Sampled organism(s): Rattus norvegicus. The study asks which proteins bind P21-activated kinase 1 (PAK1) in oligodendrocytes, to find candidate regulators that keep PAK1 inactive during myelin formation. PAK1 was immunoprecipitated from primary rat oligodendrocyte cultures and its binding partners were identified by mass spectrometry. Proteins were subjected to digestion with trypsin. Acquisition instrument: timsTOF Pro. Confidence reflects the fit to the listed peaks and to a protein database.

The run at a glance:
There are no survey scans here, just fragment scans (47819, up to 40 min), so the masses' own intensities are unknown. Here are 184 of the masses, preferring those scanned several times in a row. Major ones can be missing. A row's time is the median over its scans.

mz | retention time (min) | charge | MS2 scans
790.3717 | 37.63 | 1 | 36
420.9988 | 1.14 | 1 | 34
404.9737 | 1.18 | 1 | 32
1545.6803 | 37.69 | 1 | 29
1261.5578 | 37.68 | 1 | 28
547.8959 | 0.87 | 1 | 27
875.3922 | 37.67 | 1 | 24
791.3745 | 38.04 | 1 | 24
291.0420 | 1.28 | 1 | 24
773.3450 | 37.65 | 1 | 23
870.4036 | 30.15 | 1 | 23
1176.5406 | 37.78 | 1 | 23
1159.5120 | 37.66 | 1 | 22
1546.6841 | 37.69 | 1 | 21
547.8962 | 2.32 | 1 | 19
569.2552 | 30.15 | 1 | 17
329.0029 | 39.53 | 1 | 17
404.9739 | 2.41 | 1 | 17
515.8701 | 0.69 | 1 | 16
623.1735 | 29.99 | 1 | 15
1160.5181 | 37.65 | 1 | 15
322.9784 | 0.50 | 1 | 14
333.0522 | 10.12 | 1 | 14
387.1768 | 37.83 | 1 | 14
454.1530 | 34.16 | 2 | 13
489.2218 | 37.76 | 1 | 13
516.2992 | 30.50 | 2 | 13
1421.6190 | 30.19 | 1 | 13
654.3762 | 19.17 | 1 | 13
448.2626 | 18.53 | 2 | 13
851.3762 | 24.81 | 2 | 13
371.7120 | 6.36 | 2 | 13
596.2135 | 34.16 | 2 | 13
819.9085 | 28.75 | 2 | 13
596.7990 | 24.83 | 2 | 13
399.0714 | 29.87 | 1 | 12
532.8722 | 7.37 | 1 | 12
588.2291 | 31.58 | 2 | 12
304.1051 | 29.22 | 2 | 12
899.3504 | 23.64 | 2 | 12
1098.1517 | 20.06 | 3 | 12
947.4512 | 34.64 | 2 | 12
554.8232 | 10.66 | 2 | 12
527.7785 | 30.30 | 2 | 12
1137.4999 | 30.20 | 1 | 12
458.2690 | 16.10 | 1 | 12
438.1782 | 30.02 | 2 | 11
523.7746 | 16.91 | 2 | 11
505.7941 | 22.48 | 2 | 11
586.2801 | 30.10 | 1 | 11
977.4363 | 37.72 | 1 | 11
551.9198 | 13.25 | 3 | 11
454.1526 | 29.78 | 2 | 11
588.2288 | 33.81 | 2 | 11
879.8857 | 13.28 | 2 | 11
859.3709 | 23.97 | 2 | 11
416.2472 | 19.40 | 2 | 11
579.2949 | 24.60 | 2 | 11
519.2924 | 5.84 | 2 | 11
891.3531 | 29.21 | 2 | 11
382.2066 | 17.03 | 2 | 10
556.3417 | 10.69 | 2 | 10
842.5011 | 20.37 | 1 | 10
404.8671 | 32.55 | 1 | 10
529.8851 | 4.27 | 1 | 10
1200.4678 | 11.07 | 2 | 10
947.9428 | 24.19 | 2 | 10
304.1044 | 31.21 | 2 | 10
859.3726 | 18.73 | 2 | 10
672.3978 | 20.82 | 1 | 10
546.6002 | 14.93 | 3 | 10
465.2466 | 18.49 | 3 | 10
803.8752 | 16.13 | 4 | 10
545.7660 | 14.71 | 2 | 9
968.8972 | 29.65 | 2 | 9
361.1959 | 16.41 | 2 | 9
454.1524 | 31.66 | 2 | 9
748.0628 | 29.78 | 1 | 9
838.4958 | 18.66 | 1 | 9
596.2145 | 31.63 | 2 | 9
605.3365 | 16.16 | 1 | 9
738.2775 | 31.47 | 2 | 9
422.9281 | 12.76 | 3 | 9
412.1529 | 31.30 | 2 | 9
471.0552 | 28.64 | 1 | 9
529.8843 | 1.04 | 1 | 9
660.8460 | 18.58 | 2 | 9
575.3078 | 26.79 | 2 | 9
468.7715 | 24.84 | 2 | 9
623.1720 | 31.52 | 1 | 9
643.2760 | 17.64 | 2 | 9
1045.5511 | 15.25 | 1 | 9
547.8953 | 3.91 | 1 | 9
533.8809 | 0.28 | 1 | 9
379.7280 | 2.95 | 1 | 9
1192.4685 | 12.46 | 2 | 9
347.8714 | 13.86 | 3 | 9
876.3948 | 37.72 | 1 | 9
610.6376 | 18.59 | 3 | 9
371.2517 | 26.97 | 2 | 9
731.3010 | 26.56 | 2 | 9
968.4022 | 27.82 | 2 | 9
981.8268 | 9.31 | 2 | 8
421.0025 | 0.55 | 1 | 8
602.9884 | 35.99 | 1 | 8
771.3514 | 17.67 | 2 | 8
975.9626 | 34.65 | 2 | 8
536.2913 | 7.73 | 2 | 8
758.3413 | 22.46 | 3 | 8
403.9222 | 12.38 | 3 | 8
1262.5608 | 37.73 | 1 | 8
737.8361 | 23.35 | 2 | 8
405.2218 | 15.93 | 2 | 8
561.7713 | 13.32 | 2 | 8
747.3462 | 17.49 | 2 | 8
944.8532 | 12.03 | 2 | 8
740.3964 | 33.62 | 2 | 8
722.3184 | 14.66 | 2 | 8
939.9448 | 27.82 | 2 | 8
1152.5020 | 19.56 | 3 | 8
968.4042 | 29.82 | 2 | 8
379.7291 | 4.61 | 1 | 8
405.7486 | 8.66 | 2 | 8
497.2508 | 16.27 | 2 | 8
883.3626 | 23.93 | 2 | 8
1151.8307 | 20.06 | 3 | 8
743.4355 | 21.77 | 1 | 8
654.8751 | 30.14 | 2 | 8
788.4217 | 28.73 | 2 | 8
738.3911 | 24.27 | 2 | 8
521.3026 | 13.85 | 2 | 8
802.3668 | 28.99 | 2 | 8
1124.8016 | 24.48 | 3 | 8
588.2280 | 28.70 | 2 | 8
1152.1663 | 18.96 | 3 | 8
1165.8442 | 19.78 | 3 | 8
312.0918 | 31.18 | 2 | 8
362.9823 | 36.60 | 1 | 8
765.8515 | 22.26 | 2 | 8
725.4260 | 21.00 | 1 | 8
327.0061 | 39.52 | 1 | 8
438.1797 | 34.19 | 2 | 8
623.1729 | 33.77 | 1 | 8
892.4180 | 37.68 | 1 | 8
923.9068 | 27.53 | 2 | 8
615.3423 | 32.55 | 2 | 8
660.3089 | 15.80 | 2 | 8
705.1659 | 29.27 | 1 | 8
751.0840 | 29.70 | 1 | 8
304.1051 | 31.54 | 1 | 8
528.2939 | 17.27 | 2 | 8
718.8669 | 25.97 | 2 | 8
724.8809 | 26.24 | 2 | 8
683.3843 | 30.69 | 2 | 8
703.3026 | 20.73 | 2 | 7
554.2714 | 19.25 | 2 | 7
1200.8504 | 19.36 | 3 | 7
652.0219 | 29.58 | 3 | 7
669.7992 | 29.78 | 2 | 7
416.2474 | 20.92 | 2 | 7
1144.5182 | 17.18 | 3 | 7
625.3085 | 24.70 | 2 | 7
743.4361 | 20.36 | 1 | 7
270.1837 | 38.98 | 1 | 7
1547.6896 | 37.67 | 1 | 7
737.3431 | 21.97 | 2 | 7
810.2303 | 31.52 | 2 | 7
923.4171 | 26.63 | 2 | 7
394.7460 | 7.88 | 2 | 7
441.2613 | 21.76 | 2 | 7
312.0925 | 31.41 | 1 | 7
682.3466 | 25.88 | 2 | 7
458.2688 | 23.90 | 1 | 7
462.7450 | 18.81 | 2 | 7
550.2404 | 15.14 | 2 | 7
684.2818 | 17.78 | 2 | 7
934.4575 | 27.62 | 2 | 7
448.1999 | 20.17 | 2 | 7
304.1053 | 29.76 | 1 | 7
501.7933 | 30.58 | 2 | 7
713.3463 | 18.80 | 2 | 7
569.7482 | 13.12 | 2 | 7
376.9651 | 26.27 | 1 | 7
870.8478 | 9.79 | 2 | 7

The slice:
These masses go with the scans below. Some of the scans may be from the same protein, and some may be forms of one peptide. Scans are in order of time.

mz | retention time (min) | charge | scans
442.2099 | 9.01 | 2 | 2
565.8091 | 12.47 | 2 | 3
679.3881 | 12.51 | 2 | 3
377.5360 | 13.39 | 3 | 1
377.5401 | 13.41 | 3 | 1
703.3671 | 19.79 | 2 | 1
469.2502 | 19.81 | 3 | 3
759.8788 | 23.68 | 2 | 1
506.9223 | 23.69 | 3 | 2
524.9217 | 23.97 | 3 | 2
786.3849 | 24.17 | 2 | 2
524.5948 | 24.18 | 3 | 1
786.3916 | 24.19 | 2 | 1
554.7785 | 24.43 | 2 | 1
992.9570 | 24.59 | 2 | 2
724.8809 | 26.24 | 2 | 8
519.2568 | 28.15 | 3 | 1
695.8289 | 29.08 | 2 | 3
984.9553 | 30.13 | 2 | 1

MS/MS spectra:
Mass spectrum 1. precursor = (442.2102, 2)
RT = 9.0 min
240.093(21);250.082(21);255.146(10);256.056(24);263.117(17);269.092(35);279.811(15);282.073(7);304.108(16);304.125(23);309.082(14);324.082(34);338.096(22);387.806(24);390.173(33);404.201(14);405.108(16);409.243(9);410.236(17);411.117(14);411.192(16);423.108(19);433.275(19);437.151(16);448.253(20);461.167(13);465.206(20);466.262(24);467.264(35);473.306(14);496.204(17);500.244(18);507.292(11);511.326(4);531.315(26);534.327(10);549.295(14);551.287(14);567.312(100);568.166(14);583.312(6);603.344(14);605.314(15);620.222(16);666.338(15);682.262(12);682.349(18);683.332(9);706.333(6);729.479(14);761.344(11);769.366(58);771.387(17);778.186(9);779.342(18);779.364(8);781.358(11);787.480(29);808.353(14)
Proposed peptide: NSDTGYVK (confident)
From: DCC-interacting protein 13-beta (Appl2, B4F779)
Fragment matches: y3 (409.243); y4-H2O (448.253); y4 (466.262); y5-H2O (549.295); y5 (567.312); b6-H2O (620.222); y6 (682.349); y7 (769.366)

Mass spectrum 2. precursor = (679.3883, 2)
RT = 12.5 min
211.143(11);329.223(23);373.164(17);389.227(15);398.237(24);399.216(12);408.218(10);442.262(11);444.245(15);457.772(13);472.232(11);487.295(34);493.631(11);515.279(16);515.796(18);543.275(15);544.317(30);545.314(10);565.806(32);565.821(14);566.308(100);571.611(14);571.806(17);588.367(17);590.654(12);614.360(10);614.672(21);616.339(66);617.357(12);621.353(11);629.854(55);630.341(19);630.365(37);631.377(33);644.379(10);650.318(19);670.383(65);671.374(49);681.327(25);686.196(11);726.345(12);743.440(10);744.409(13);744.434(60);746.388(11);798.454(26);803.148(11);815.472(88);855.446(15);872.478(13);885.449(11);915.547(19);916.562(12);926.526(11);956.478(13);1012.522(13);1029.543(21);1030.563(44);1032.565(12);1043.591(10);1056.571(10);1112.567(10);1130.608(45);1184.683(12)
Proposed peptide: VKTDVAKEVAAAR (confident)
From: DCC-interacting protein 13-beta (Appl2, B4F779)
Fragment matches: b2-NH3 (211.143); b3 (329.223); b4 (444.245); y9^2 (457.772); y5 (487.295); y10^2 (515.279); y11^2 (565.806); b6 (614.360); y6 (616.339); y12-NH3^2 (621.353); y12^2 (629.854); prec-H2O^2 (670.383); y7 (744.434); y8-NH3 (798.454); y8 (815.472); y10-NH3 (1012.522); y11 (1130.608)

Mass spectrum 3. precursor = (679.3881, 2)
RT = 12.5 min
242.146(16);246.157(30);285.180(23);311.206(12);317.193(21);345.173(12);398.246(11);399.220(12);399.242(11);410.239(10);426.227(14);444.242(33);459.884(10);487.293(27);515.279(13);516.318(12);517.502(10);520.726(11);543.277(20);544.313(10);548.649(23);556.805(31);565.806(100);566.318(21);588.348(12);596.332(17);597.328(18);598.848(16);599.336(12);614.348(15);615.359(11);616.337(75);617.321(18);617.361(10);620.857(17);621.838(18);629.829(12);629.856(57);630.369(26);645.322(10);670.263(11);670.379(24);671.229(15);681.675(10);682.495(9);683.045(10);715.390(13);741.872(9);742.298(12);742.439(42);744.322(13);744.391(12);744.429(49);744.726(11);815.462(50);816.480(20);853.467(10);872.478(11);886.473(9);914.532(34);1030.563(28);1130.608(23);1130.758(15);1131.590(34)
The same precursor as scan 2 and at about the same time. The peaks in common include that scan's y5, y6, y7, y8, y10^2, y11, y11^2 and y12^2.
Proposed peptide: VKTDVAKEVAAAR (confident)
From: DCC-interacting protein 13-beta (Appl2, B4F779)
Fragment matches: int(VAA) (242.146); y2 (246.157); b3-H2O (311.206); y3 (317.193); int(KTD) (345.173); b4-H2O (426.227); b4 (444.242); y5 (487.293); y10^2 (515.279); y11-H2O^2 (556.805); y11^2 (565.806); b6-H2O (596.332); b6-NH3 (597.328); b6 (614.348); y6 (616.337); y12-H2O^2 (620.857); y12^2 (629.856); prec-H2O^2 (670.379); b7 (742.439); y7 (744.429); y8 (815.462); b8-H2O (853.467); y9 (914.532); y11 (1130.608)

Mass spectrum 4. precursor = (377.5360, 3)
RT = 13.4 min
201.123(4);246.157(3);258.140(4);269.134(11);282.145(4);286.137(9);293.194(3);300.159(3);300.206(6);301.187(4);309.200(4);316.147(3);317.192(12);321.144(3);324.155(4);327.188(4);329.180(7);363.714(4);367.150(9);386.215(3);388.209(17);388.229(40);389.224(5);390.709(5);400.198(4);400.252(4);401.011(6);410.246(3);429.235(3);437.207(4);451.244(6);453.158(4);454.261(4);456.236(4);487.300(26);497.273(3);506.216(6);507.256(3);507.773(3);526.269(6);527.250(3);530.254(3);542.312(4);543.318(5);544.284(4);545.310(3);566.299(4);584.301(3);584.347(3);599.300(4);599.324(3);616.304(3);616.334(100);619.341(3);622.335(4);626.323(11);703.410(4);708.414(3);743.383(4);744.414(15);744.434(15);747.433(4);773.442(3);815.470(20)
Against scan 3, the neutral mass is about 227.18 Da lighter. The peaks in common include that scan's y2, y3, y5, y6, y7 and y8.
Proposed peptide: TDVAKEVAAAR (fairly confident)
From: DCC-interacting protein 13-beta (Appl2, B4F779)
Fragment matches: y2 (246.157); b5^2 (258.140); int(DVA) (286.137); y6-NH3^2 (300.159); b3 (316.147); y3 (317.192); int(AKE) (329.180); y7-H2O^2 (363.714); y4 (388.229); y5 (487.300); b5-H2O (497.273); y6-NH3 (599.324); y6 (616.334); b6-H2O (626.323); b7 (743.383); y7 (744.434); y8 (815.470)

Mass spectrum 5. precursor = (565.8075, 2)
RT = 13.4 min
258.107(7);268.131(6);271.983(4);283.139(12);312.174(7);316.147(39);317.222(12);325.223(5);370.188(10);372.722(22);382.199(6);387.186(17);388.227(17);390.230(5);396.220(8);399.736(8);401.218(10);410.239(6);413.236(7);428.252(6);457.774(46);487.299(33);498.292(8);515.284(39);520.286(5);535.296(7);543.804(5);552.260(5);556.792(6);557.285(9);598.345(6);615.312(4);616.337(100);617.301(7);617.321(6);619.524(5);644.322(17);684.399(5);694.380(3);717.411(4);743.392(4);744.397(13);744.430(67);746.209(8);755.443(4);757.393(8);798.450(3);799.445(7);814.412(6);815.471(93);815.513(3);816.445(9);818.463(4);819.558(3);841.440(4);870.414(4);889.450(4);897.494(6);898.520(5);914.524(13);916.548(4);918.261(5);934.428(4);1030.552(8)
Same neutral mass as scan 4, in a different charge state and at about the same time. Recurring here: scan 4's b3, b7, y4, y5, y6, y7 and y8.
Proposed peptide: TDVAKEVAAAR (confident)
From: DCC-interacting protein 13-beta (Appl2, B4F779)
Fragment matches: b3 (316.147); y7^2 (372.722); b4 (387.186); y4 (388.227); y9^2 (457.774); y5 (487.299); b5 (515.284); y6 (616.337); b6 (644.322); b7 (743.392); y7 (744.430); y8-NH3 (798.450); y8 (815.471); y9 (914.524)

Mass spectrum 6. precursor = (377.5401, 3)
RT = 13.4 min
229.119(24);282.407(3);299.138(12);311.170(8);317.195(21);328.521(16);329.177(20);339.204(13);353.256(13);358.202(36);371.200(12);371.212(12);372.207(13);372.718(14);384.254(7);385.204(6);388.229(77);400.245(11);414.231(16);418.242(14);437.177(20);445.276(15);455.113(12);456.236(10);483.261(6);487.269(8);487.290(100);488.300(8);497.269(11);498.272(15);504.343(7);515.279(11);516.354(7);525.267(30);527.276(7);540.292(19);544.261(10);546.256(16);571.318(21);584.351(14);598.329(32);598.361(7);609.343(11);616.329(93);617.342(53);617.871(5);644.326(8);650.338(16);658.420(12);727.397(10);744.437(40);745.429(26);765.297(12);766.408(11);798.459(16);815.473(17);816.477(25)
The same neutral mass as scan 5, at another charge and at about the same time. The peaks in common include that scan's b5, b6, y4, y5, y6, y7, y7^2 and y8.
Proposed peptide: TDVAKEVAAAR (confident)
From: DCC-interacting protein 13-beta (Appl2, B4F779)
Fragment matches: int(EV) (229.119); y3 (317.195); y4-NH3 (371.200); b7^2 (372.207); y7^2 (372.718); y4 (388.229); int(DVAK) (414.231); y5 (487.290); b5-H2O (497.269); b5 (515.279); y6-H2O (598.329); y6 (616.329); b6 (644.326); y7-NH3 (727.397); y7 (744.437); y8-NH3 (798.459); y8 (815.473)

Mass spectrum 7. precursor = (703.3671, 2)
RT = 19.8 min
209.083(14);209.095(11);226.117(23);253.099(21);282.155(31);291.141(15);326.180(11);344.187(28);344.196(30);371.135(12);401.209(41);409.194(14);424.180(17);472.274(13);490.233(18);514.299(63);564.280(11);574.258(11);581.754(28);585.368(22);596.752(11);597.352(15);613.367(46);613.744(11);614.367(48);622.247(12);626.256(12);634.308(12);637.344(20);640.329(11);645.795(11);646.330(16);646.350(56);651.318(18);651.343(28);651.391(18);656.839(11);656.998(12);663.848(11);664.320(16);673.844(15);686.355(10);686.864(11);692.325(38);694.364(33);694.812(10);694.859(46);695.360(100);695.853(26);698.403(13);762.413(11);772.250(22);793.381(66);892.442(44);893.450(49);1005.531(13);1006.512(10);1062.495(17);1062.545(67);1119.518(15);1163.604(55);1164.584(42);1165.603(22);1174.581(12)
Proposed peptide: NKTGLVTTTWER (confident)
From: DCC-interacting protein 13-beta (Appl2, B4F779)
Fragment matches: b2-NH3 (226.117); b3-H2O (326.180); b3 (344.196); b4 (401.209); y3 (490.233); b5 (514.299); y4-NH3 (574.258); a6 (585.368); b6 (613.367); y11-H2O^2 (637.344); y11^2 (646.350); y5 (692.325); prec-H2O^2 (694.364); prec-NH3^2 (694.859); y6 (793.381); y7 (892.442); y7 isotope (893.450); y8 (1005.531); y9 (1062.545); y10 (1163.604)

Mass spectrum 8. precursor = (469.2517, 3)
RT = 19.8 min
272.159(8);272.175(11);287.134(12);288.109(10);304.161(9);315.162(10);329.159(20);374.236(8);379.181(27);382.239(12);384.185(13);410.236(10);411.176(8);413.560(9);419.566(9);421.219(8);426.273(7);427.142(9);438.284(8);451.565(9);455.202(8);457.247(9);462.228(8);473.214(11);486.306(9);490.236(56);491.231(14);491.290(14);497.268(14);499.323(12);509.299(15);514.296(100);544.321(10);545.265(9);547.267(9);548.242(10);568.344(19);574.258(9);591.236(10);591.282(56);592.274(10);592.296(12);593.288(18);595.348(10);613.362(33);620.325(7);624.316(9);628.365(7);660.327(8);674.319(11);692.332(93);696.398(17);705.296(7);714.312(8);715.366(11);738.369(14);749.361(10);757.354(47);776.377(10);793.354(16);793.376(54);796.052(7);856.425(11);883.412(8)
The same neutral mass as scan 7, at another charge and at about the same time. Recurring here: that scan's b5, b6, y3, y5 and y6.
Proposed peptide: NKTGLVTTTWER (confident)
From: DCC-interacting protein 13-beta (Appl2, B4F779)
Fragment matches: int(TGL) (272.159); y2-NH3 (287.134); y2 (304.161); b4-NH3 (384.185); y3-NH3 (473.214); y3 (490.236); b5-NH3 (497.268); b5 (514.296); y4-NH3 (574.258); y4 (591.282); b6-H2O (595.348); b6 (613.362); y5-H2O (674.319); y5 (692.332); b7-H2O (696.398); y6 (793.376)

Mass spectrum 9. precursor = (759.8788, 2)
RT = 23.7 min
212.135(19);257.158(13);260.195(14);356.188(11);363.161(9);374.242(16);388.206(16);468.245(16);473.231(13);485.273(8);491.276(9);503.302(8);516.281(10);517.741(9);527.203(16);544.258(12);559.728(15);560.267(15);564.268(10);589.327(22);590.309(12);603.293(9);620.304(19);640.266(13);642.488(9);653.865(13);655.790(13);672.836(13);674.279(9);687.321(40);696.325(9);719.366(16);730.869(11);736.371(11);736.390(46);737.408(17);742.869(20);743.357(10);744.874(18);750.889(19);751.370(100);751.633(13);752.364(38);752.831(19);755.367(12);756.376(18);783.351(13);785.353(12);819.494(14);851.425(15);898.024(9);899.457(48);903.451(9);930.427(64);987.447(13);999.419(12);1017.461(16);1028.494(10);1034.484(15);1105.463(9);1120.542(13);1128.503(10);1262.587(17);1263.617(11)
Proposed peptide: KQESFYFSQNIK (confident)
From: DCC-interacting protein 13-beta (Appl2, B4F779)
Fragment matches: b2 (257.158); y2 (260.195); int(QNI) (356.188); int(FSQ) (363.161); y3 (374.242); b4 (473.231); y4-NH3 (485.273); b9-H2O^2 (564.268); y5 (589.327); b5 (620.304); y11-NH3^2 (687.321); y6-NH3 (719.366); y6 (736.390); prec-H2O^2 (750.889); prec-NH3^2 (751.370); a6 (755.367); b6 (783.351); y7 (899.457); b7 (930.427); b8 (1017.461); y8-H2O (1028.494); b9-NH3 (1128.503); y10 (1262.587)

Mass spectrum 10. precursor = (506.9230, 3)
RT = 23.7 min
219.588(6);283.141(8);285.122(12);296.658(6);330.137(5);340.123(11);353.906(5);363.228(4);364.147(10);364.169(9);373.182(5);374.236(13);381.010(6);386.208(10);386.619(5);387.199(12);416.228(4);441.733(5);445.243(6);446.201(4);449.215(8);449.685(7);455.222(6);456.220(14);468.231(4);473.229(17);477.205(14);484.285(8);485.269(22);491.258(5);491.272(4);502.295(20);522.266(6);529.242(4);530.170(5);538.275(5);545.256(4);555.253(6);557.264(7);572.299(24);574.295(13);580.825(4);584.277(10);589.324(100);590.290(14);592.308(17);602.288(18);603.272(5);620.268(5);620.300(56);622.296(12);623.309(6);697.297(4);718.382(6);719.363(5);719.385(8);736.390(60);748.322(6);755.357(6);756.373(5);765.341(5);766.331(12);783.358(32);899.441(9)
Same neutral mass as scan 9, in a different charge state and at about the same time. Shared peaks include scan 9's b4, b5, b6, y3, y5, y6 and y7.
Proposed peptide: KQESFYFSQNIK (confident)
From: DCC-interacting protein 13-beta (Appl2, B4F779)
Fragment matches: int(SQN) (330.137); int(ESF) (364.147); y3 (374.236); b4-H2O (455.222); b4 (473.229); int(FSQN) (477.205); y4-H2O (484.285); y4-NH3 (485.269); y4 (502.295); y5-NH3 (572.299); y5 (589.324); b5-H2O (602.288); b5-NH3 (603.272); b5 (620.300); y6-H2O (718.382); y6-NH3 (719.363); y6 (736.390); b6-H2O (765.341); b6-NH3 (766.331); b6 (783.358); y7 (899.441)

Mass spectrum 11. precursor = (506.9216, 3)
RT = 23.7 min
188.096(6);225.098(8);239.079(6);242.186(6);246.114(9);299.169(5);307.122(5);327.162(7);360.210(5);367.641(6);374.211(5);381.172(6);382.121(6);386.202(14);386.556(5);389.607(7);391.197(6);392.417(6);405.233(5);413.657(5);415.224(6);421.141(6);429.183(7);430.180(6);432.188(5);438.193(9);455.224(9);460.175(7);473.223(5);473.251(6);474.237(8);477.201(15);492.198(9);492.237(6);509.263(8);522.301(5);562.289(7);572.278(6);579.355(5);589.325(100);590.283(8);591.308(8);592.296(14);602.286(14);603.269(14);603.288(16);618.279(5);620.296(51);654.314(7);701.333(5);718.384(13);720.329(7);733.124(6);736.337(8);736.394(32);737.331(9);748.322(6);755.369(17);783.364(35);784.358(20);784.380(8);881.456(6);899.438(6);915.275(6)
Same neutral mass as scan 9, in a different charge state and at about the same time. The peaks in common include that scan's b4, b5, b6, y5 and y6.
Proposed peptide: KQESFYFSQNIK (fairly confident)
From: DCC-interacting protein 13-beta (Appl2, B4F779)
Fragment matches: y2-H2O (242.186); b3 (386.202); b4-H2O (455.224); b4 (473.223); y5 (589.325); b5-H2O (602.286); b5-NH3 (603.269); b5 (620.296); y6-H2O (718.384); y6 (736.394); a6 (755.369); b6 (783.364); y7-H2O (881.456)

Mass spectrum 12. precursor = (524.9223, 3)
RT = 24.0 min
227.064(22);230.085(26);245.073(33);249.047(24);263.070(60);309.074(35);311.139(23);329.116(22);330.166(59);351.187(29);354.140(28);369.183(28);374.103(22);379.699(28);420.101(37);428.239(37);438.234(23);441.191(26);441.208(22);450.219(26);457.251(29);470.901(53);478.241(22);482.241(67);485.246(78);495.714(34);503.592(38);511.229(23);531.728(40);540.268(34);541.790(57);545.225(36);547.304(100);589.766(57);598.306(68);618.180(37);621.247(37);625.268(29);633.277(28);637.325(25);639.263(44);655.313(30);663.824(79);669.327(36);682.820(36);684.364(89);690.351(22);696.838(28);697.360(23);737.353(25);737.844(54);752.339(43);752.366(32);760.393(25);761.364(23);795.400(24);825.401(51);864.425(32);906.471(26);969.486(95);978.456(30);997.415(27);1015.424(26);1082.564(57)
Proposed peptide: VM[Oxidation]DELN[Deamidated]GLHSELAK (tentative)
From: DCC-interacting protein 13-beta (Appl2, B4F779), if the peptide is right
Fragment matches: int(HSE) (354.140); y9^2 (485.246); y10^2 (541.790); y5 (547.304); y12-NH3^2 (655.313); y12^2 (663.824); y6 (684.364); y13^2 (737.353); y9 (969.486); y10 (1082.564)

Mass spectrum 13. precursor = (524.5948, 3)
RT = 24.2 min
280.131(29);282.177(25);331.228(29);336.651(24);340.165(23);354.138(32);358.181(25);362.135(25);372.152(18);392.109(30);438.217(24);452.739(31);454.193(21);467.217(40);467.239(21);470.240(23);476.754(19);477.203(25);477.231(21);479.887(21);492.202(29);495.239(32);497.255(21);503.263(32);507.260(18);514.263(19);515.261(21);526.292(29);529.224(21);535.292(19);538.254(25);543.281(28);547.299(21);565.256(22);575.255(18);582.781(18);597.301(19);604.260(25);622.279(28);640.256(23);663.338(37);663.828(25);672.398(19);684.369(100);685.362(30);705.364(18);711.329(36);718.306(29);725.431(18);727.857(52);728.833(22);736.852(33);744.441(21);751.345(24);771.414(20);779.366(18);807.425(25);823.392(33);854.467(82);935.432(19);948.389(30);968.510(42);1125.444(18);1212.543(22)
Proposed peptide: VM[Oxidation]DELNGLHSELAK (confident)
From: DCC-interacting protein 13-beta (Appl2, B4F779)
Fragment matches: y3 (331.228); int(HSE) (354.138); b3 (362.135); int(M[Oxidation]DE) (392.109); prec-CH4SO^3 (503.263); y5 (547.299); y11-NH3^2 (597.301); b5 (604.260); y12^2 (663.338); y6 (684.369); b7-CH4SO (711.329); b6 (718.306); y13-H2O^2 (727.857); y13^2 (736.852); y8 (854.467); y9 (968.510)

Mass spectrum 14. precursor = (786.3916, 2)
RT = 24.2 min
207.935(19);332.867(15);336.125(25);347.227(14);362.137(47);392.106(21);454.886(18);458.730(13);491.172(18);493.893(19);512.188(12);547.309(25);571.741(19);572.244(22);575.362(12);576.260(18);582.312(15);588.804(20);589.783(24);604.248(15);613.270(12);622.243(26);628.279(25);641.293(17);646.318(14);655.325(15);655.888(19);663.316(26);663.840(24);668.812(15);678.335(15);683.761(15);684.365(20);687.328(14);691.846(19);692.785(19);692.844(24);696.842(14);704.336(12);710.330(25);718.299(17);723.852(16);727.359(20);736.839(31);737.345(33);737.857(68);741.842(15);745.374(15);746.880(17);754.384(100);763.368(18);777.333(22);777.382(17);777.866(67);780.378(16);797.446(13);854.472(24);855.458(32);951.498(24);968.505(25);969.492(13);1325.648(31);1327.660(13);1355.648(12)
The same neutral mass as scan 13, at another charge and at about the same time. Shared peaks include scan 13's b3, b5, b6, y5, y6, y8, y9 and y13^2.
Proposed peptide: VM[Oxidation]DELNGLHSELAK (confident)
From: DCC-interacting protein 13-beta (Appl2, B4F779)
Fragment matches: b3 (362.137); b4 (491.172); y5 (547.309); b5 (604.248); b12-H2O^2 (668.812); y6 (684.365); b13-H2O^2 (704.336); b6 (718.299); y13^2 (736.839); y13^2 isotope (737.345); prec-CH4SO^2 (754.384); prec-H2O^2 (777.382); prec-NH3^2 (777.866); y7 (797.446); y8 (854.472); y9-NH3 (951.498); y9 (968.505); y12 (1325.648)

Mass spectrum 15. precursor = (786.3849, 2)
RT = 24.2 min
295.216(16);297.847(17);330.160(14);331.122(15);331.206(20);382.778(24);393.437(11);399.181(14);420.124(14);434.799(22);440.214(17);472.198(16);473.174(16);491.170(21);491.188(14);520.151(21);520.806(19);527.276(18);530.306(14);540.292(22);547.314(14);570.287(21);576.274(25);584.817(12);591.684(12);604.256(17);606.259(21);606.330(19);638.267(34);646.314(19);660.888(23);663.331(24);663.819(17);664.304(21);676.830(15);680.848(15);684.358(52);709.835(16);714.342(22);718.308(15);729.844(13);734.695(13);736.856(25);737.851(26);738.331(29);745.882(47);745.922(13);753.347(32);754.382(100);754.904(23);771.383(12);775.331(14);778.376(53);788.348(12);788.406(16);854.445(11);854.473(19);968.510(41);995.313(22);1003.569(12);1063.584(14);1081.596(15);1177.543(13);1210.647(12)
The same neutral mass as scan 13, in a different charge state and at about the same time. Recurring here: scan 13's b5, b6, y6, y8, y9, y12^2 and y13^2.
Proposed peptide: VM[Oxidation]DELNGLHSELAK (confident)
From: DCC-interacting protein 13-beta (Appl2, B4F779)
Fragment matches: b4-H2O (473.174); b4 (491.188); y5 (547.314); b5 (604.256); y12^2 (663.331); y6 (684.358); b6 (718.308); y13^2 (736.856); b7 (775.331); y8 (854.473); y9 (968.510); y10-H2O (1063.584); y10 (1081.596); b11-CH4SO (1177.543); y11 (1210.647)

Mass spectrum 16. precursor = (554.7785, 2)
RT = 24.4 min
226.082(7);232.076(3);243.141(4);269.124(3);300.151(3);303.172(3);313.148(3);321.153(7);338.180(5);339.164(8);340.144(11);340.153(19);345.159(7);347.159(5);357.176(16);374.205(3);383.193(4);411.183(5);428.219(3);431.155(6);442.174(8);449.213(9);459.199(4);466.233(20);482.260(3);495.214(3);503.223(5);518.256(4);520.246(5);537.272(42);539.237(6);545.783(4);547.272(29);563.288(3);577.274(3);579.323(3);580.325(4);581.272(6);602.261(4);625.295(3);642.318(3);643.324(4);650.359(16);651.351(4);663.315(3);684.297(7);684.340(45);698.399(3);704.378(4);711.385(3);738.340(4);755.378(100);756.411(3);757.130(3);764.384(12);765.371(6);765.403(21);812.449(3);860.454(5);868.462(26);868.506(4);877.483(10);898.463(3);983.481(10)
Proposed peptide: C[Carbamidomethyl]ALNALQYR (confident)
From: DCC-interacting protein 13-beta (Appl2, B4F779)
Fragment matches: b2 (232.076); y2-NH3 (321.153); y2 (338.180); b3 (345.159); b4-NH3 (442.174); y3-NH3 (449.213); b4 (459.199); y3 (466.233); prec-H2O^2 (545.783); y4 (579.323); b6 (643.324); y5 (650.359); y7-NH3 (860.454); y7 (877.483)

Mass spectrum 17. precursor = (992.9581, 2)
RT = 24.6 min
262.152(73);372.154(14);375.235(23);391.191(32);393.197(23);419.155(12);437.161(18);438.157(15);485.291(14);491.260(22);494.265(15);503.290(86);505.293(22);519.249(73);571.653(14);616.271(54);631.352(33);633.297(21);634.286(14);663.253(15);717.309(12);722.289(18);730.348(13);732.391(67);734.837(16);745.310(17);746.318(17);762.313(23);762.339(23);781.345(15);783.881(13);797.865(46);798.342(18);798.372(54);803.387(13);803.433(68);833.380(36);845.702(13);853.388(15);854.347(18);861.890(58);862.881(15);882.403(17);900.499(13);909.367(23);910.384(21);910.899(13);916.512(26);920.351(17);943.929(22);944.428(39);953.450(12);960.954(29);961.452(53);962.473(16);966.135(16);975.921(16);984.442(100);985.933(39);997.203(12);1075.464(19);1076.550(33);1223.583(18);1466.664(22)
Proposed peptide: VYGAQNEM[Oxidation]C[Carbamidomethyl]LATQQLSR (confident)
From: DCC-interacting protein 13-beta (Appl2, B4F779)
Fragment matches: y2 (262.152); y3 (375.235); b4 (391.191); y4-H2O (485.291); a5 (491.260); y4 (503.290); b5 (519.249); b6-NH3 (616.271); y5 (631.352); b6 (633.297); y6 (732.391); b7-NH3 (745.310); b7 (762.339); y13^2 (797.865); y13^2 isotope (798.372); y7 (803.433); y14^2 (833.380); y15-NH3^2 (853.388); y15^2 (861.890); b8 (909.367); y8 (916.512); prec-CH4SO^2 (960.954); prec-CH4SO^2 isotope (961.452); prec-NH3^2 (984.442); y9 (1076.550); y10 (1223.583); y12 (1466.664)

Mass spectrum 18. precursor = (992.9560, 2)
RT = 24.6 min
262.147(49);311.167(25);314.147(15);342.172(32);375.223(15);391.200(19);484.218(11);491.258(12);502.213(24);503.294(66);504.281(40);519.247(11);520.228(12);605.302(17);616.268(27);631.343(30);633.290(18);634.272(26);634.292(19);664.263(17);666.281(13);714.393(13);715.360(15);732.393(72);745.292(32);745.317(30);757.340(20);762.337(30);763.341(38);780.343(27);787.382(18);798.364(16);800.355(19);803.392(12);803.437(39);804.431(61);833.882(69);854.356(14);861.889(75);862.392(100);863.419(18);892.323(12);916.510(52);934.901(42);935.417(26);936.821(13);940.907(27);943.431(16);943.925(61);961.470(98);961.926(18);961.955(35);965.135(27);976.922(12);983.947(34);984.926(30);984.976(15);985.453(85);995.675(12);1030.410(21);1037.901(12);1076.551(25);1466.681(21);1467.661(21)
Same precursor as scan 17 and at about the same time. Recurring here: that scan's y4, y5, y6, y7, y8, y9, y12 and y15^2.
Proposed peptide: VYGAQNEM[Oxidation]C[Carbamidomethyl]LATQQLSR (confident)
From: DCC-interacting protein 13-beta (Appl2, B4F779)
Fragment matches: y2 (262.147); b4 (391.200); a5 (491.258); y4 (503.294); b5 (519.247); a6 (605.302); b6-NH3 (616.268); y5 (631.343); b6 (633.290); y6-H2O (714.393); y6-NH3 (715.360); y6 (732.393); b7-NH3 (745.317); b7 (762.337); y7 (803.437); y15^2 (861.889); y15^2 isotope (862.392); y8 (916.510); y16-NH3^2 (934.901); y16^2 (943.431); prec-H2O^2 (983.947); y9 (1076.551); y12 (1466.681)

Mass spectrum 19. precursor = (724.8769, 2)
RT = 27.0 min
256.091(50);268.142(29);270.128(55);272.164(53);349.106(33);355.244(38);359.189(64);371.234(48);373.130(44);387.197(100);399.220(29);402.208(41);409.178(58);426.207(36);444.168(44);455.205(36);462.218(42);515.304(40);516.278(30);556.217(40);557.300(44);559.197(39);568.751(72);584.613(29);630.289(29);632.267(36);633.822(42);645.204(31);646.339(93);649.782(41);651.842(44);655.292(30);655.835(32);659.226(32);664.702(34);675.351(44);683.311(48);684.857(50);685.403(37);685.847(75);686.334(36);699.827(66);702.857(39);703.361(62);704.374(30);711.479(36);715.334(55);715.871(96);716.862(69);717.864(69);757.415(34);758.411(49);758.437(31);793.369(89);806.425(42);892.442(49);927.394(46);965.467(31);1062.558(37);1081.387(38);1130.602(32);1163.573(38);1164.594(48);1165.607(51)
Proposed peptide: [Carbamyl]-NKTGLVTTTWER (doubtful)
From: DCC-interacting protein 13-beta (Appl2, B4F779), if the peptide is right
Fragment matches: b2-H2O (268.142); b3 (387.197); b4-H2O (426.207); b5 (557.300); y11^2 (646.339); prec-H2O^2 (715.871); b7 (757.415); y6 (793.369); y7 (892.442); y9 (1062.558); y10 (1163.573)

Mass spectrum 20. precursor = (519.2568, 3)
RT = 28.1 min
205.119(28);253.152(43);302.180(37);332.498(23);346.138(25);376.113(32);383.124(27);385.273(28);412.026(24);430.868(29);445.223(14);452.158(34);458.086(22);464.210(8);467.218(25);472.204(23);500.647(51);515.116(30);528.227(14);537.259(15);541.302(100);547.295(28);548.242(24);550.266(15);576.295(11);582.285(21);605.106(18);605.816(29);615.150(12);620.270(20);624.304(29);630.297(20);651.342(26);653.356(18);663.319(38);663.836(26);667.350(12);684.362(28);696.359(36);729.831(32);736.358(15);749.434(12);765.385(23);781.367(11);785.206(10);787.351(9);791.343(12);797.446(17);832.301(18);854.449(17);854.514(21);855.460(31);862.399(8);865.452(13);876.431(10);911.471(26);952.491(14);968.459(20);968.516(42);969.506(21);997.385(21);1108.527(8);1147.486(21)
Relative to scan 13, the neutral mass is about 16.01 Da lighter. The peaks in common include that scan's y5, y6 and y9.
Proposed peptide: VMDELNGLHSELAK (fairly confident)
From: DCC-interacting protein 13-beta (Appl2, B4F779)
Fragment matches: b3 (346.138); y10^2 (541.302); y5 (547.295); y11^2 (605.816); y6-NH3 (667.350); y6 (684.362); y7 (797.446); y9 (968.516)

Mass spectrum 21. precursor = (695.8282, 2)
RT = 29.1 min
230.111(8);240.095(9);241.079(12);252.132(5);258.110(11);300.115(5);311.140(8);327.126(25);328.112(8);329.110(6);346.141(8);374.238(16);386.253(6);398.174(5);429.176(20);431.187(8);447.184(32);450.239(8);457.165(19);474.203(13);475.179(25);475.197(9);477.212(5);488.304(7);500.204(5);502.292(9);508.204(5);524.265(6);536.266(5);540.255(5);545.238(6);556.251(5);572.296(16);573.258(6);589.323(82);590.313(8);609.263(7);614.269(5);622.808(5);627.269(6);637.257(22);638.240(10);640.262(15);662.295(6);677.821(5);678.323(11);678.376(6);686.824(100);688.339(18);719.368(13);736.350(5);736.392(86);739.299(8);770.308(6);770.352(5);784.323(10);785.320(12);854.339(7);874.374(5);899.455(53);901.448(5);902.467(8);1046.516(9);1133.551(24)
Against scan 9, this peptide measures about 128.10 Da lighter. Shared peaks include that scan's y3, y5, y6 and y7.
Proposed peptide: QESFYFSQNIK (confident)
From: DCC-interacting protein 13-beta (Appl2, B4F779)
Fragment matches: a2 (230.111); b2-H2O (240.095); b2-NH3 (241.079); b2 (258.110); b3-H2O (327.126); b3-NH3 (328.112); y3 (374.238); y7^2 (450.239); b4-H2O (474.203); b4-NH3 (475.179); y4 (502.292); int(SFYF) (545.238); y5-NH3 (572.296); y5 (589.323); b5-H2O (637.257); b5-NH3 (638.240); prec-H2O^2 (686.824); y6-NH3 (719.368); y6 (736.392); b6-H2O (784.323); b6-NH3 (785.320); y7 (899.455); y8 (1046.516); y9 (1133.551)

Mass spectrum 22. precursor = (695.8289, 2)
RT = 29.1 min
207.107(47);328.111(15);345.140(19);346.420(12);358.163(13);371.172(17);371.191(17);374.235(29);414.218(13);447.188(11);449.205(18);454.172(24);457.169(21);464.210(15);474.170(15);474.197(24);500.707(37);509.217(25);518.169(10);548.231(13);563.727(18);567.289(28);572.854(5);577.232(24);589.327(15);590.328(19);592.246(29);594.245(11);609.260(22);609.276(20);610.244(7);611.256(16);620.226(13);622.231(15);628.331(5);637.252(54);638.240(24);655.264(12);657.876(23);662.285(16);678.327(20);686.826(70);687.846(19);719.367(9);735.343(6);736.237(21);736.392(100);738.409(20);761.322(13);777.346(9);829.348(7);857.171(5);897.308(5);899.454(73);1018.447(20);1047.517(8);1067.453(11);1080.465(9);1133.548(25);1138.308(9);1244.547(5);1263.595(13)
The same precursor as scan 21 and at about the same time. The peaks in common include that scan's y3, y5, y6, y7 and y9.
Proposed peptide: QESFYFSQNIK (confident)
From: DCC-interacting protein 13-beta (Appl2, B4F779)
Fragment matches: b3-NH3 (328.111); b3 (345.140); y3 (374.235); b4-H2O (474.197); y9^2 (567.289); y5 (589.327); b5-H2O (637.252); b5-NH3 (638.240); b5 (655.264); prec-H2O^2 (686.826); y6-NH3 (719.367); y6 (736.392); y7 (899.454); y9 (1133.548); b10 (1244.547)

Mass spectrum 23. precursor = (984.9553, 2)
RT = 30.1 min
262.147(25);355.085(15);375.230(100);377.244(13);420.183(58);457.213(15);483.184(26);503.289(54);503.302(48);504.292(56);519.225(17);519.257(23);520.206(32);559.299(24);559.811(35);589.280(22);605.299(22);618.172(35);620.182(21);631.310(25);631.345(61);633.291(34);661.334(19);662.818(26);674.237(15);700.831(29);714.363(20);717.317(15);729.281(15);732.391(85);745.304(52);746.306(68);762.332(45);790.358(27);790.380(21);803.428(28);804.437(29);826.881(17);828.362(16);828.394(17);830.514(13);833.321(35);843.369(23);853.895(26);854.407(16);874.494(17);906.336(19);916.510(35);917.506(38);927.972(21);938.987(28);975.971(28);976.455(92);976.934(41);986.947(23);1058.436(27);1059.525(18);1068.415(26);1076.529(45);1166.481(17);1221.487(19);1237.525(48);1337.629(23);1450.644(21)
Against scan 18, this peptide measures about 16.00 Da lighter. The peaks in common include scan 18's b7, y2, y4, y5, y6, y7, y8 and y9. Moved by the same mass, divided by the ion's charge: that scan's y15^2 to 853.895.
Proposed peptide: VYGAQNEMC[Carbamidomethyl]LATQQLSR (confident)
From: DCC-interacting protein 13-beta (Appl2, B4F779)
Fragment matches: y2 (262.147); y3 (375.230); int(YGAQ) (420.183); y4 (503.289); a6 (605.299); y5 (631.345); b6 (633.291); y12-NH3^2 (717.317); y6 (732.391); b7-NH3 (745.304); b7 (762.332); y7 (803.428); y7 isotope (804.437); y15^2 (853.895); y8 (916.510); y8 isotope (917.506); y9 (1076.529); b10 (1166.481); b11 (1237.525)

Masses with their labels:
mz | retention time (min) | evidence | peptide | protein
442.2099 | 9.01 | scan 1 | NSDTGYVK | Appl2
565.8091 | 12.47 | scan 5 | TDVAKEVAAAR | Appl2
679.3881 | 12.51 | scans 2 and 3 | VKTDVAKEVAAAR | Appl2
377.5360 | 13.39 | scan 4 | TDVAKEVAAAR | Appl2
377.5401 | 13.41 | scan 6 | TDVAKEVAAAR | Appl2
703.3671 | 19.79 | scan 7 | NKTGLVTTTWER | Appl2
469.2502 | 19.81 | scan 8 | NKTGLVTTTWER | Appl2
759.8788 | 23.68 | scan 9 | KQESFYFSQNIK | Appl2
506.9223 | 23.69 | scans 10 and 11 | KQESFYFSQNIK | Appl2
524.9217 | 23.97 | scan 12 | VM[Oxidation]DELN[Deamidated]GLHSELAK (uncertain) | Appl2, if the peptide is right
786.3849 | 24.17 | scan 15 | VM[Oxidation]DELNGLHSELAK | Appl2
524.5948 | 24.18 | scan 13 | VM[Oxidation]DELNGLHSELAK | Appl2
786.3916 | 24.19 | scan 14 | VM[Oxidation]DELNGLHSELAK | Appl2
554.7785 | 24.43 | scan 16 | C[Carbamidomethyl]ALNALQYR | Appl2
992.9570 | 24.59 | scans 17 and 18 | VYGAQNEM[Oxidation]C[Carbamidomethyl]LATQQLSR | Appl2
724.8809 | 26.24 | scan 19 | [Carbamyl]-NKTGLVTTTWER (only a guess) | Appl2, if the peptide is right
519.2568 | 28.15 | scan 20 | VMDELNGLHSELAK | Appl2
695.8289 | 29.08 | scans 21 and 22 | QESFYFSQNIK | Appl2
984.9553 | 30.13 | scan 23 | VYGAQNEMC[Carbamidomethyl]LATQQLSR | Appl2

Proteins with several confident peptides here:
- Scans 1, 2, 3, 4, 5, 6, 7, 8, 9, 10, 11, 13, 14, 15, 16, 17, 18, 20, 21, 22 and 23: 9 peptides of DCC-interacting protein 13-beta (Appl2, B4F779). These scans cover residues 47-63, 92-105, 159-171, 183-191, 288-299 and 407-426 of its 662 residues. Scans 12 and 19 may belong here too.